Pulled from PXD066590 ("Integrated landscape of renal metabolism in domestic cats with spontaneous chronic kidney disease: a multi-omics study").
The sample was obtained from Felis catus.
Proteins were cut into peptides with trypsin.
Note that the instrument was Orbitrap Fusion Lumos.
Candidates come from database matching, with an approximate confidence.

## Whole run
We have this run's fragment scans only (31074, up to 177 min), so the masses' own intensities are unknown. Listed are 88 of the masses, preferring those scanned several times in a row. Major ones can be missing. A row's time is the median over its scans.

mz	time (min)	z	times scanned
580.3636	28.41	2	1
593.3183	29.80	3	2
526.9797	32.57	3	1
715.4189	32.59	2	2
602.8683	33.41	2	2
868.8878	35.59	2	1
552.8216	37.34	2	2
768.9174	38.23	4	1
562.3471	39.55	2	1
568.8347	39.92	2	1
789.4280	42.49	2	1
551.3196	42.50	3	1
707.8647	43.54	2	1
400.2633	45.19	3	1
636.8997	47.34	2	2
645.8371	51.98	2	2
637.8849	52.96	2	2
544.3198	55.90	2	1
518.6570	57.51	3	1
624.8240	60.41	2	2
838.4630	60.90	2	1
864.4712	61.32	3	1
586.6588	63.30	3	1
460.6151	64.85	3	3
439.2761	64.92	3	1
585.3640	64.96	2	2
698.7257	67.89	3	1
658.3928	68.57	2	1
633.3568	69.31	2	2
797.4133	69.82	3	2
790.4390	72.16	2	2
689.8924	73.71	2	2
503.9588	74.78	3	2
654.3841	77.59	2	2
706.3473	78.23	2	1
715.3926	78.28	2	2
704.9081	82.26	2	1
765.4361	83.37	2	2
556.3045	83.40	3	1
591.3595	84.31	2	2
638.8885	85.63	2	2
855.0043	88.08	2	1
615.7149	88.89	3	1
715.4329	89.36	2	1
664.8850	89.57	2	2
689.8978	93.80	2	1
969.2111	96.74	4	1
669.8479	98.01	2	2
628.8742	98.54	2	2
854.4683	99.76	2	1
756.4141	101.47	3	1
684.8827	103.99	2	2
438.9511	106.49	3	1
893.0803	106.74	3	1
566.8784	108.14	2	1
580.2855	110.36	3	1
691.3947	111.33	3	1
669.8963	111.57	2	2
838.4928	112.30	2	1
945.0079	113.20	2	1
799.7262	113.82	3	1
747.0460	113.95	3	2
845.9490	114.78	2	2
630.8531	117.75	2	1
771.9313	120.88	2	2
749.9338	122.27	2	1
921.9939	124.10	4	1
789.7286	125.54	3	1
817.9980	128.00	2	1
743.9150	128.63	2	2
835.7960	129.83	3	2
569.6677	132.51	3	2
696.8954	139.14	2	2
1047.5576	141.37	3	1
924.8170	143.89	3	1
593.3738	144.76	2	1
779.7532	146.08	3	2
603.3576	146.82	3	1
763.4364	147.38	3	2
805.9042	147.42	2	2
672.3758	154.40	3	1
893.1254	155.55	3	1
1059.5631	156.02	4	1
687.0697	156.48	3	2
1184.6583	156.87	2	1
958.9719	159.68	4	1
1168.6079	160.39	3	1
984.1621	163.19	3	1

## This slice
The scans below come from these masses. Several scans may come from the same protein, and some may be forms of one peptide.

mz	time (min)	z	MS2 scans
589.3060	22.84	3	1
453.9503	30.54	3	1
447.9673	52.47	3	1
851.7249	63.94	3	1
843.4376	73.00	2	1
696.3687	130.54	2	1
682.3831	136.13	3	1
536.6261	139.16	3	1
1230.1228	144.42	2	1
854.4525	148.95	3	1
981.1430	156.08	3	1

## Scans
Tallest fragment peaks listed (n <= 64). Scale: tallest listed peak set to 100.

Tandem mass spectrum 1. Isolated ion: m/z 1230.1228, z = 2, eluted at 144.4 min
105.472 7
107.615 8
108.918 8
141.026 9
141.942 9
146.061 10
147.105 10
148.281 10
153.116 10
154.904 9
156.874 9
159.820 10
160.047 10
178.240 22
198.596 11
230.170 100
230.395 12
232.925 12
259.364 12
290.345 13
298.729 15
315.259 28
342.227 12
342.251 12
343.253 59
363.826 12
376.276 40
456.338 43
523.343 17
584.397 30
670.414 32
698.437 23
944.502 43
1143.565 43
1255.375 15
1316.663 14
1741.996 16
Proposed sequence: (+229.16)-LIQNMDATAEPC(+57.02)TDFFK(+229.16)
Chance of being right: 99%
Alternatives: none
From: Neprilysin (MME, A0ABI7WS94)
Identified fragments:
105.472 7 none
107.615 8 none
108.918 8 none
141.026 9 none
141.942 9 none
146.061 10 none
147.105 10 none
148.281 10 none
153.116 10 none
154.904 9 none
156.874 9 none
159.820 10 none
160.047 10 none
178.240 22 none
198.596 11 none
230.170 100 whole tag
230.395 12 none
232.925 12 none
259.364 12 none
290.345 13 none
298.729 15 none
315.259 28 a1
342.227 12 none
342.251 12 none
343.253 59 b1
363.826 12 none
376.276 40 y1
456.338 43 b2
523.343 17 y2
584.397 30 b3
670.414 32 y3
698.437 23 b4
944.502 43 b6
1143.565 43 y7
1255.375 15 none
1316.663 14 b10
1741.996 16 none

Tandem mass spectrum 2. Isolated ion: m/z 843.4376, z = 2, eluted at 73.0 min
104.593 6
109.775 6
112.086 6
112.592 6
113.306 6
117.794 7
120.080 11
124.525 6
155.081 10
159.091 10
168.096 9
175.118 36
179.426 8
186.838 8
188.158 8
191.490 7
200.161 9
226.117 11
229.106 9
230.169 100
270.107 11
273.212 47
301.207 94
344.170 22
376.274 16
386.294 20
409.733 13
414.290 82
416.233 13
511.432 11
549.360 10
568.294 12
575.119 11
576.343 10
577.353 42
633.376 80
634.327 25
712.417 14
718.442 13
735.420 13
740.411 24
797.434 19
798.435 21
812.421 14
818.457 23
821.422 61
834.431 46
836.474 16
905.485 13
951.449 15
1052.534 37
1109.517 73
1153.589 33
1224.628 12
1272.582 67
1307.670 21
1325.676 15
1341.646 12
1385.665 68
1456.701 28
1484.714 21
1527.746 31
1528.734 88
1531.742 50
Proposed sequence: (+229.16)-ALYGTTSETATWR
Chance of being right: 99%
Alternatives: none
From: Neprilysin (MME, A0ABI7WS94)
Identified fragments:
104.593 6 none
109.775 6 none
112.086 6 immonium R-NH3
112.592 6 none
113.306 6 none
117.794 7 none
120.080 11 none
124.525 6 none
155.081 10 none
159.091 10 immonium W
168.096 9 none
175.118 36 y1
179.426 8 none
186.838 8 none
188.158 8 none
191.490 7 none
200.161 9 none
226.117 11 none
229.106 9 none
230.169 100 whole tag
270.107 11 none
273.212 47 a1
301.207 94 b1
344.170 22 y2-NH3
376.274 16 none
386.294 20 a2
409.733 13 none
414.290 82 b2
416.233 13 none
511.432 11 none
549.360 10 a3
568.294 12 none
575.119 11 none
576.343 10 none
577.353 42 b3
633.376 80 none
634.327 25 y5
712.417 14 none
718.442 13 none
735.420 13 b5
740.411 24 none
797.434 19 none
798.435 21 none
812.421 14 none
818.457 23 b6-H2O
821.422 61 none
834.431 46 parent-H2O^2
836.474 16 b6
905.485 13 b7-H2O
951.449 15 y8
1052.534 37 b8
1109.517 73 y10
1153.589 33 b9
1224.628 12 b10
1272.582 67 y11
1307.670 21 b11-H2O
1325.676 15 b11
1341.646 12 none
1385.665 68 y12
1456.701 28 none
1484.714 21 none
1527.746 31 none
1528.734 88 none
1531.742 50 none

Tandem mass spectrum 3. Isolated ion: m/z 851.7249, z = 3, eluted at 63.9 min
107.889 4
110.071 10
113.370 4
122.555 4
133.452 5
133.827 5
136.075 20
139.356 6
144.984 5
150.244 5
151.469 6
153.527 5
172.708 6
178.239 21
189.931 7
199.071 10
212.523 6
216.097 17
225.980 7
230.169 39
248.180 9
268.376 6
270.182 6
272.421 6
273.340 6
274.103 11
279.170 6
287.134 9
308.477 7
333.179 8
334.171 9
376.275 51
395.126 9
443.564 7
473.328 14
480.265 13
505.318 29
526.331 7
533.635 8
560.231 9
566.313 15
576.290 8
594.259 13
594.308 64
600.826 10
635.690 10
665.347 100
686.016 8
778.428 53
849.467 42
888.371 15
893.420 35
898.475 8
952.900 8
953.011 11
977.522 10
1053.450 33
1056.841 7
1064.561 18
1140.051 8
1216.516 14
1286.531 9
Proposed sequence: (+229.16)-YSNPSN(+0.98)C(+57.02)YSGESQAIC(+57.02)EK(+229.16)
Chance of being right: 98%
Alternatives: none
From: Alpha-2-macroglobulin (A2M, A0ABI7YCN6)
Identified fragments:
107.889 4 none
110.071 10 none
113.370 4 none
122.555 4 none
133.452 5 none
133.827 5 none
136.075 20 immonium Y
139.356 6 none
144.984 5 none
150.244 5 none
151.469 6 none
153.527 5 none
172.708 6 none
178.239 21 none
189.931 7 none
199.071 10 none
212.523 6 none
216.097 17 int SQ
225.980 7 none
230.169 39 whole tag
248.180 9 none
268.376 6 none
270.182 6 none
272.421 6 none
273.340 6 none
274.103 11 int SGE
279.170 6 none
287.134 9 int SQA
308.477 7 none
333.179 8 y3^2
334.171 9 none
376.275 51 y1
395.126 9 none
443.564 7 none
473.328 14 none
480.265 13 b2
505.318 29 y2
526.331 7 none
533.635 8 none
560.231 9 none
566.313 15 a3
576.290 8 none
594.259 13 none
594.308 64 b3
600.826 10 none
635.690 10 none
665.347 100 y3
686.016 8 none
778.428 53 y4
849.467 42 y5
888.371 15 none
893.420 35 b6
898.475 8 none
952.900 8 none
953.011 11 none
977.522 10 y6
1053.450 33 b7
1056.841 7 none
1064.561 18 y7
1140.051 8 none
1216.516 14 b8
1286.531 9 none

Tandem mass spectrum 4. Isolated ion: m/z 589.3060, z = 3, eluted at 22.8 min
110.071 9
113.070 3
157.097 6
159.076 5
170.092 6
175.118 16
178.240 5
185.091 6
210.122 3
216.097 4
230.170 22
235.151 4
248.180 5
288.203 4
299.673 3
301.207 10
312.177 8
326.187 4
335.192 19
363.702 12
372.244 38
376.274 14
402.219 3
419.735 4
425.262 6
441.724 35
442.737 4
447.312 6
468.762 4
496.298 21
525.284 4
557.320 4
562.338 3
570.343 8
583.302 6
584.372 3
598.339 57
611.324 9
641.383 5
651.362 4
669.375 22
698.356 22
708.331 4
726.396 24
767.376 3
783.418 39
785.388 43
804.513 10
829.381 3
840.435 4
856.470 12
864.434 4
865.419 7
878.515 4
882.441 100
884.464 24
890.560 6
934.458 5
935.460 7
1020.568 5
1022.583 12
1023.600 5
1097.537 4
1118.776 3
Proposed sequence: (+229.16)-AAPEAGGTPSSDAIHR
Chance of being right: 99%
Alternatives: none
From: Coronin (CORO1A, A0ABI7ZW80)
Identified fragments:
110.071 9 immonium H
113.070 3 none
157.097 6 int PS-CO
159.076 5 int GT
170.092 6 none
175.118 16 y1
178.240 5 none
185.091 6 int PS
210.122 3 none
216.097 4 int GGT
230.170 22 whole tag
235.151 4 none
248.180 5 none
288.203 4 none
299.673 3 none
301.207 10 b1
312.177 8 y2
326.187 4 none
335.192 19 none
363.702 12 none
372.244 38 b2
376.274 14 none
402.219 3 none
419.735 4 none
425.262 6 y3
441.724 35 y8^2
442.737 4 none
447.312 6 none
468.762 4 none
496.298 21 y4
525.284 4 none
557.320 4 none
562.338 3 none
570.343 8 a4
583.302 6 parent-H2O^3
584.372 3 none
598.339 57 b4
611.324 9 y5
641.383 5 a5
651.362 4 b5-H2O
669.375 22 b5
698.356 22 y6
708.331 4 none
726.396 24 b6
767.376 3 y7-H2O
783.418 39 b7
785.388 43 y7
804.513 10 none
829.381 3 none
840.435 4 none
856.470 12 a8
864.434 4 y8-H2O
865.419 7 y8-NH3
878.515 4 none
882.441 100 y8
884.464 24 b8
890.560 6 none
934.458 5 none
935.460 7 none
1020.568 5 none
1022.583 12 none
1023.600 5 none
1097.537 4 y11
1118.776 3 none

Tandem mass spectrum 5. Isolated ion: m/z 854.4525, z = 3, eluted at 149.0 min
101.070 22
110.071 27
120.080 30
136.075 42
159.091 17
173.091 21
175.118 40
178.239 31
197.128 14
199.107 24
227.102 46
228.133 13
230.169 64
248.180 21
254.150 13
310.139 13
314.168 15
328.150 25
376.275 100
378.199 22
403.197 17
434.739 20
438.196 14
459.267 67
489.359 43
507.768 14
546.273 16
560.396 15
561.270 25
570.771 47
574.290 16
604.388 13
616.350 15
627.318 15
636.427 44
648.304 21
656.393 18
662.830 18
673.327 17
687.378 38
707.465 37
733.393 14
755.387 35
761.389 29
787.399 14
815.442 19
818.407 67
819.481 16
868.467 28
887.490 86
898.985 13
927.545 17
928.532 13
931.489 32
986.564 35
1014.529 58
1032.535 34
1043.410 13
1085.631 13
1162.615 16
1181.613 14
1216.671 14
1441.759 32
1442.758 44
Proposed sequence: (+229.16)-SEDSLGLTITDN(+0.98)GTGYAFIK(+229.16)
Chance of being right: 90%
Alternatives: none
From: PDZ domain-containing protein (GIPC2, A0ABI7XIZ9)
Identified fragments:
101.070 22 none
110.071 27 none
120.080 30 immonium F
136.075 42 immonium Y
159.091 17 none
173.091 21 none
175.118 40 none
178.239 31 none
197.128 14 none
199.107 24 none
227.102 46 none
228.133 13 none
230.169 64 whole tag
248.180 21 none
254.150 13 none
310.139 13 none
314.168 15 none
328.150 25 none
376.275 100 y1
378.199 22 none
403.197 17 none
434.739 20 none
438.196 14 none
459.267 67 none
489.359 43 y2
507.768 14 none
546.273 16 none
560.396 15 none
561.270 25 b3
570.771 47 none
574.290 16 none
604.388 13 none
616.350 15 none
627.318 15 none
636.427 44 y3
648.304 21 b4
656.393 18 none
662.830 18 none
673.327 17 none
687.378 38 none
707.465 37 y4
733.393 14 a5
755.387 35 none
761.389 29 b5
787.399 14 none
815.442 19 none
818.407 67 b6
819.481 16 none
868.467 28 none
887.490 86 none
898.985 13 none
927.545 17 y6
928.532 13 none
931.489 32 b7
986.564 35 none
1014.529 58 b8-H2O
1032.535 34 b8
1043.410 13 none
1085.631 13 y8
1162.615 16 none
1181.613 14 none
1216.671 14 none
1441.759 32 none
1442.758 44 none

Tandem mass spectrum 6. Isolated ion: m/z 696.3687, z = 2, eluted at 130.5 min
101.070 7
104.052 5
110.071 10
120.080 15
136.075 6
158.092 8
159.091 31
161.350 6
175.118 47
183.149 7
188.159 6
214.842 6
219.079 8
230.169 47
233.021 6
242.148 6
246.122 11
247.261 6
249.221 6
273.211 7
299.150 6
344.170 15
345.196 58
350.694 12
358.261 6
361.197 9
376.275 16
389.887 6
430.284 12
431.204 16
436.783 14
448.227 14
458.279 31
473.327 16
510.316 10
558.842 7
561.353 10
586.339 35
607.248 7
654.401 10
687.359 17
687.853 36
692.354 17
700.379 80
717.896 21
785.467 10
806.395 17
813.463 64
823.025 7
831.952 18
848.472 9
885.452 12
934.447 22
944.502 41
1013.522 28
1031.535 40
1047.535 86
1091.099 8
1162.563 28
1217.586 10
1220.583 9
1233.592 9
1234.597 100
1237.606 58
Proposed sequence: (+229.16)-DLQNLMSWR
Chance of being right: 99%
Alternatives: none
From: Neprilysin (MME, A0ABI7WS94)
Identified fragments:
101.070 7 immonium Q
104.052 5 immonium M
110.071 10 none
120.080 15 none
136.075 6 none
158.092 8 y1-NH3
159.091 31 immonium W
161.350 6 none
175.118 47 y1
183.149 7 none
188.159 6 none
214.842 6 none
219.079 8 int MS
230.169 47 whole tag
233.021 6 none
242.148 6 int LQ
246.122 11 none
247.261 6 none
249.221 6 none
273.211 7 none
299.150 6 none
344.170 15 y2-NH3
345.196 58 b1
350.694 12 none
358.261 6 none
361.197 9 y2
376.275 16 none
389.887 6 none
430.284 12 a2
431.204 16 y3-NH3
436.783 14 none
448.227 14 y3
458.279 31 b2
473.327 16 none
510.316 10 none
558.842 7 none
561.353 10 none
586.339 35 b3
607.248 7 none
654.401 10 none
687.359 17 parent-H2O^2
687.853 36 parent-NH3^2
692.354 17 y5
700.379 80 b4
717.896 21 none
785.467 10 a5
806.395 17 y6
813.463 64 b5
823.025 7 none
831.952 18 none
848.472 9 none
885.452 12 none
934.447 22 y7
944.502 41 b6
1013.522 28 b7-H2O
1031.535 40 b7
1047.535 86 y8
1091.099 8 none
1162.563 28 none
1217.586 10 none
1220.583 9 none
1233.592 9 none
1234.597 100 none
1237.606 58 none

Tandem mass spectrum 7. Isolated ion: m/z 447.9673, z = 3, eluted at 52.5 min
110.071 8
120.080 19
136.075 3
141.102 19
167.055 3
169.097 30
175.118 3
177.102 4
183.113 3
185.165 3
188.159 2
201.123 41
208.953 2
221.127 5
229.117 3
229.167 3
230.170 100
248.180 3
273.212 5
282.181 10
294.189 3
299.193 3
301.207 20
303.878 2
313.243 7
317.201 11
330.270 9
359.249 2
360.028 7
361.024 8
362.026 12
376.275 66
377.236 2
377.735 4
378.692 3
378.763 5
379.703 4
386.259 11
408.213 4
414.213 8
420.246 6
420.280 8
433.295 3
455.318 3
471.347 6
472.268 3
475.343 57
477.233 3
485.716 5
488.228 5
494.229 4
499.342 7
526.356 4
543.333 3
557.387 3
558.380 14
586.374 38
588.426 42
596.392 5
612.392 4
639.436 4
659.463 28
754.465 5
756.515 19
Proposed sequence: DLK(+229.16)PALVK(+229.16)
Chance of being right: 85%
Alternatives: DLK(+229.16)PAIVK(+229.16) (prob. 15%)
From: Alpha-2-macroglobulin (A2M, A0ABI7YCN6)
Identified fragments (first sequence):
110.071 8 none
120.080 19 none
136.075 3 none
141.102 19 int PA-CO
167.055 3 none
169.097 30 int PA
175.118 3 none
177.102 4 none
183.113 3 none
185.165 3 none
188.159 2 none
201.123 41 a2
208.953 2 none
221.127 5 none
229.117 3 b2
229.167 3 none
230.170 100 whole tag
248.180 3 none
273.212 5 none
282.181 10 int PAL
294.189 3 none
299.193 3 none
301.207 20 none
303.878 2 none
313.243 7 none
317.201 11 none
330.270 9 none
359.249 2 y1-NH3
360.028 7 none
361.024 8 none
362.026 12 none
376.275 66 y1
377.236 2 none
377.735 4 b5^2
378.692 3 none
378.763 5 y5^2
379.703 4 none
386.259 11 none
408.213 4 none
414.213 8 none
420.246 6 none
420.280 8 none
433.295 3 none
455.318 3 int K(+229.16)P
471.347 6 int LK(+229.16)
472.268 3 none
475.343 57 y2
477.233 3 none
485.716 5 none
488.228 5 none
494.229 4 none
499.342 7 none
526.356 4 int K(+229.16)PA
543.333 3 none
557.387 3 y6^2
558.380 14 a3
586.374 38 b3
588.426 42 y3
596.392 5 none
612.392 4 none
639.436 4 int LK(+229.16)PA
659.463 28 y4
754.465 5 b5
756.515 19 y5

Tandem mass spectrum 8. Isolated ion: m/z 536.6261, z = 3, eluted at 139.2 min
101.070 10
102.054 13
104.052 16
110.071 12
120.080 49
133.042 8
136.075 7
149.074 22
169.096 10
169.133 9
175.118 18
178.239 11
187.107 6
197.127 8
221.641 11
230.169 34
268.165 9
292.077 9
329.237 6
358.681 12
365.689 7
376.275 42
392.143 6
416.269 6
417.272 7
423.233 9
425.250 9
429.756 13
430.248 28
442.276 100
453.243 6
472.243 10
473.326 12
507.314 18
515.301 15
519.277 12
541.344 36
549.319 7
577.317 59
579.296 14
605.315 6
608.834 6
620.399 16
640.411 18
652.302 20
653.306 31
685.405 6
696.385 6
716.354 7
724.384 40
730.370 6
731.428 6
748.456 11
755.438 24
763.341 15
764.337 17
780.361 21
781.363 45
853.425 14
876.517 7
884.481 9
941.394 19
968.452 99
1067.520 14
Proposed sequence: (+229.16)-AEFFEDVVPAVR
Chance of being right: 99%
Alternatives: none
From: Enolase-phosphatase E1 (OTUD1, A0ABI7Z127)
Identified fragments:
101.070 10 none
102.054 13 immonium E
104.052 16 none
110.071 12 none
120.080 49 immonium F
133.042 8 none
136.075 7 none
149.074 22 none
169.096 10 int PA
169.133 9 int VP-CO
175.118 18 y1
178.239 11 none
187.107 6 none
197.127 8 int VP
221.641 11 y4^2
230.169 34 whole tag
268.165 9 int VPA
292.077 9 none
329.237 6 none
358.681 12 none
365.689 7 none
376.275 42 none
392.143 6 int FED
416.269 6 none
417.272 7 none
423.233 9 none
425.250 9 y4-NH3
429.756 13 none
430.248 28 b2
442.276 100 y4
453.243 6 none
472.243 10 none
473.326 12 none
507.314 18 none
515.301 15 none
519.277 12 none
541.344 36 y5
549.319 7 a3
577.317 59 b3
579.296 14 none
605.315 6 none
608.834 6 none
620.399 16 none
640.411 18 y6
652.302 20 none
653.306 31 none
685.405 6 none
696.385 6 a4
716.354 7 none
724.384 40 b4
730.370 6 none
731.428 6 none
748.456 11 none
755.438 24 y7
763.341 15 none
764.337 17 none
780.361 21 none
781.363 45 none
853.425 14 b5
876.517 7 none
884.481 9 y8
941.394 19 none
968.452 99 b6
1067.520 14 b7

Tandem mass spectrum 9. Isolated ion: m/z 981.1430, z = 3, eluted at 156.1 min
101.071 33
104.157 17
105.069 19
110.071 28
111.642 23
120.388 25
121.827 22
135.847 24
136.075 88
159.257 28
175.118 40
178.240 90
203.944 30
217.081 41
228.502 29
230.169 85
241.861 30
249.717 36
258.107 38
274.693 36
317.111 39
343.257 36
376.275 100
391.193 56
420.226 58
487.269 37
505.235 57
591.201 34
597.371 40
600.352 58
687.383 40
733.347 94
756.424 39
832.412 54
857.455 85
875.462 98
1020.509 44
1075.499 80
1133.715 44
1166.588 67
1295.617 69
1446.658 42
Proposed sequence: (+229.16)-QELSTSYQELSEELDQVVENSER
Chance of being right: 99%
Alternatives: none
From: Proton-activated chloride channel (PACC1, A0ABI7W6W3)
Identified fragments:
101.071 33 immonium Q
104.157 17 none
105.069 19 none
110.071 28 none
111.642 23 none
120.388 25 none
121.827 22 none
135.847 24 none
136.075 88 immonium Y
159.257 28 none
175.118 40 y1
178.240 90 none
203.944 30 none
217.081 41 int SE
228.502 29 none
230.169 85 whole tag
241.861 30 none
249.717 36 none
258.107 38 int QE
274.693 36 none
317.111 39 none
343.257 36 none
376.275 100 none
391.193 56 y3
420.226 58 none
487.269 37 b2
505.235 57 y4
591.201 34 none
597.371 40 none
600.352 58 b3
687.383 40 b4
733.347 94 y6
756.424 39 none
832.412 54 y7
857.455 85 b6-H2O
875.462 98 b6
1020.509 44 b7-H2O
1075.499 80 y9
1133.715 44 none
1166.588 67 b8
1295.617 69 b9
1446.658 42 y12

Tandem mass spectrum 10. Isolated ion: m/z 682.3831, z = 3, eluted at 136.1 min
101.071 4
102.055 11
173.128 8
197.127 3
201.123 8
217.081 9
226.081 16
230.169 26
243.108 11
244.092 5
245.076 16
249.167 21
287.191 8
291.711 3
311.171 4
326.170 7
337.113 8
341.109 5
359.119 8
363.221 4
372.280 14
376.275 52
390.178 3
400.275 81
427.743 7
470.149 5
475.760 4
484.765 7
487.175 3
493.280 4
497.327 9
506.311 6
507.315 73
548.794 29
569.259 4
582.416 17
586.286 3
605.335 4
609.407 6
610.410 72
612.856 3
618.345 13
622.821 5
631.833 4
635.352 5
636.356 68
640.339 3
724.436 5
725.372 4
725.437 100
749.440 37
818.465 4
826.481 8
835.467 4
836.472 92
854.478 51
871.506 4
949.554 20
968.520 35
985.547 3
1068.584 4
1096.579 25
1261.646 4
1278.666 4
Proposed sequence: (+229.16)-GLPIDENQLSLEMK(+229.16)
Chance of being right: 99%
Alternatives: none
From: Neprilysin (MME, A0ABI7WS94)
Identified fragments:
101.071 4 immonium Q
102.055 11 immonium E
173.128 8 int LS-CO
197.127 3 none
201.123 8 int LS
217.081 9 int DE-CO
226.081 16 int EN-H2O
230.169 26 whole tag
243.108 11 int NQ
244.092 5 int EN
245.076 16 int DE
249.167 21 none
287.191 8 b1
291.711 3 none
311.171 4 none
326.170 7 int PID
337.113 8 none
341.109 5 int DEN-H2O
359.119 8 int DEN
363.221 4 none
372.280 14 a2
376.275 52 y1
390.178 3 none
400.275 81 b2
427.743 7 none
470.149 5 none
475.760 4 none
484.765 7 none
487.175 3 int DENQ
493.280 4 none
497.327 9 b3
506.311 6 none
507.315 73 y2
548.794 29 none
569.259 4 int PIDEN
582.416 17 a4
586.286 3 none
605.335 4 none
609.407 6 none
610.410 72 b4
612.856 3 none
618.345 13 y3-H2O
622.821 5 none
631.833 4 none
635.352 5 none
636.356 68 y3
640.339 3 none
724.436 5 none
725.372 4 none
725.437 100 b5
749.440 37 y4
818.465 4 y5-H2O
826.481 8 a6
835.467 4 none
836.472 92 y5
854.478 51 b6
871.506 4 none
949.554 20 y6
968.520 35 b7
985.547 3 none
1068.584 4 a8
1096.579 25 b8
1261.646 4 none
1278.666 4 none

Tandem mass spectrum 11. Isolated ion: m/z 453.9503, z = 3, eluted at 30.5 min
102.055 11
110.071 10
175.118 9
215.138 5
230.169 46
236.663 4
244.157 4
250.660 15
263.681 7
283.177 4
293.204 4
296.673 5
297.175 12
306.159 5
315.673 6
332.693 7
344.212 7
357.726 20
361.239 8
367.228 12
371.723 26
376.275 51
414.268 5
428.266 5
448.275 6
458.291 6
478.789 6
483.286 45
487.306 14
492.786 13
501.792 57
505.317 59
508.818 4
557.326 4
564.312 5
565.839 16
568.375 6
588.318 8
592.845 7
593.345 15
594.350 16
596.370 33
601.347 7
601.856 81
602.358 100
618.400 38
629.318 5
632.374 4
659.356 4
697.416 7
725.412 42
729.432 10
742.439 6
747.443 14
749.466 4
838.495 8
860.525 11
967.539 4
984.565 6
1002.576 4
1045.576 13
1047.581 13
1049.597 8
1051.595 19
Proposed sequence: (+229.16)-NRLELEK(+229.16)
Chance of being right: 99%
Alternatives: none
From: Nicotinamide N-methyltransferase (NNMT, A0ABI7ZDY4)
Identified fragments:
102.055 11 immonium E
110.071 10 none
175.118 9 none
215.138 5 none
230.169 46 whole tag
236.663 4 none
244.157 4 y2-H2O^2
250.660 15 b2^2
263.681 7 none
283.177 4 none
293.204 4 none
296.673 5 none
297.175 12 none
306.159 5 none
315.673 6 none
332.693 7 none
344.212 7 b1
357.726 20 none
361.239 8 none
367.228 12 none
371.723 26 b4^2
376.275 51 y1
414.268 5 none
428.266 5 b5^2
448.275 6 parent-NH3^3
458.291 6 none
478.789 6 none
483.286 45 b2-NH3
487.306 14 y2-H2O
492.786 13 b6^2
501.792 57 none
505.317 59 y2
508.818 4 y6^2
557.326 4 none
564.312 5 none
565.839 16 none
568.375 6 none
588.318 8 none
592.845 7 none
593.345 15 none
594.350 16 none
596.370 33 b3-NH3
601.347 7 none
601.856 81 none
602.358 100 none
618.400 38 y3
629.318 5 none
632.374 4 none
659.356 4 none
697.416 7 none
725.412 42 b4-NH3
729.432 10 y4-H2O
742.439 6 b4
747.443 14 y4
749.466 4 none
838.495 8 b5-NH3
860.525 11 y5
967.539 4 b6-NH3
984.565 6 b6
1002.576 4 none
1045.576 13 none
1047.581 13 none
1049.597 8 none
1051.595 19 none

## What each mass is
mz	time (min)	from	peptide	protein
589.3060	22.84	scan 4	(+229.16)-AAPEAGGTPSSDAIHR	CORO1A
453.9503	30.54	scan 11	(+229.16)-NRLELEK(+229.16)	NNMT
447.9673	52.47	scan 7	DLK(+229.16)PALVK(+229.16)	A2M
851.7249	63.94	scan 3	(+229.16)-YSNPSN(+0.98)C(+57.02)YSGESQAIC(+57.02)EK(+229.16)	A2M
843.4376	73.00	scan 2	(+229.16)-ALYGTTSETATWR	MME
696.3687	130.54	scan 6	(+229.16)-DLQNLMSWR	MME
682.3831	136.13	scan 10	(+229.16)-GLPIDENQLSLEMK(+229.16)	MME
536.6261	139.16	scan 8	(+229.16)-AEFFEDVVPAVR	OTUD1
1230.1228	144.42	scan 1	(+229.16)-LIQNMDATAEPC(+57.02)TDFFK(+229.16)	MME
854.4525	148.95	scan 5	(+229.16)-SEDSLGLTITDN(+0.98)GTGYAFIK(+229.16)	GIPC2
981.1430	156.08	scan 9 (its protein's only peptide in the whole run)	(+229.16)-QELSTSYQELSEELDQVVENSER	PACC1 (rests on one peptide)

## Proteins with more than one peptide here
- Scans 1, 2, 6 and 10: 4 peptides of Neprilysin (MME, A0ABI7WS94). These scans cover residues 68-84, 260-273, 365-373 and 396-408 of its 749 residues.
- Scans 3 and 7: 2 peptides of Alpha-2-macroglobulin (A2M, A0ABI7YCN6). These scans cover residues 261-278 and 1431-1438 of its 1464 residues.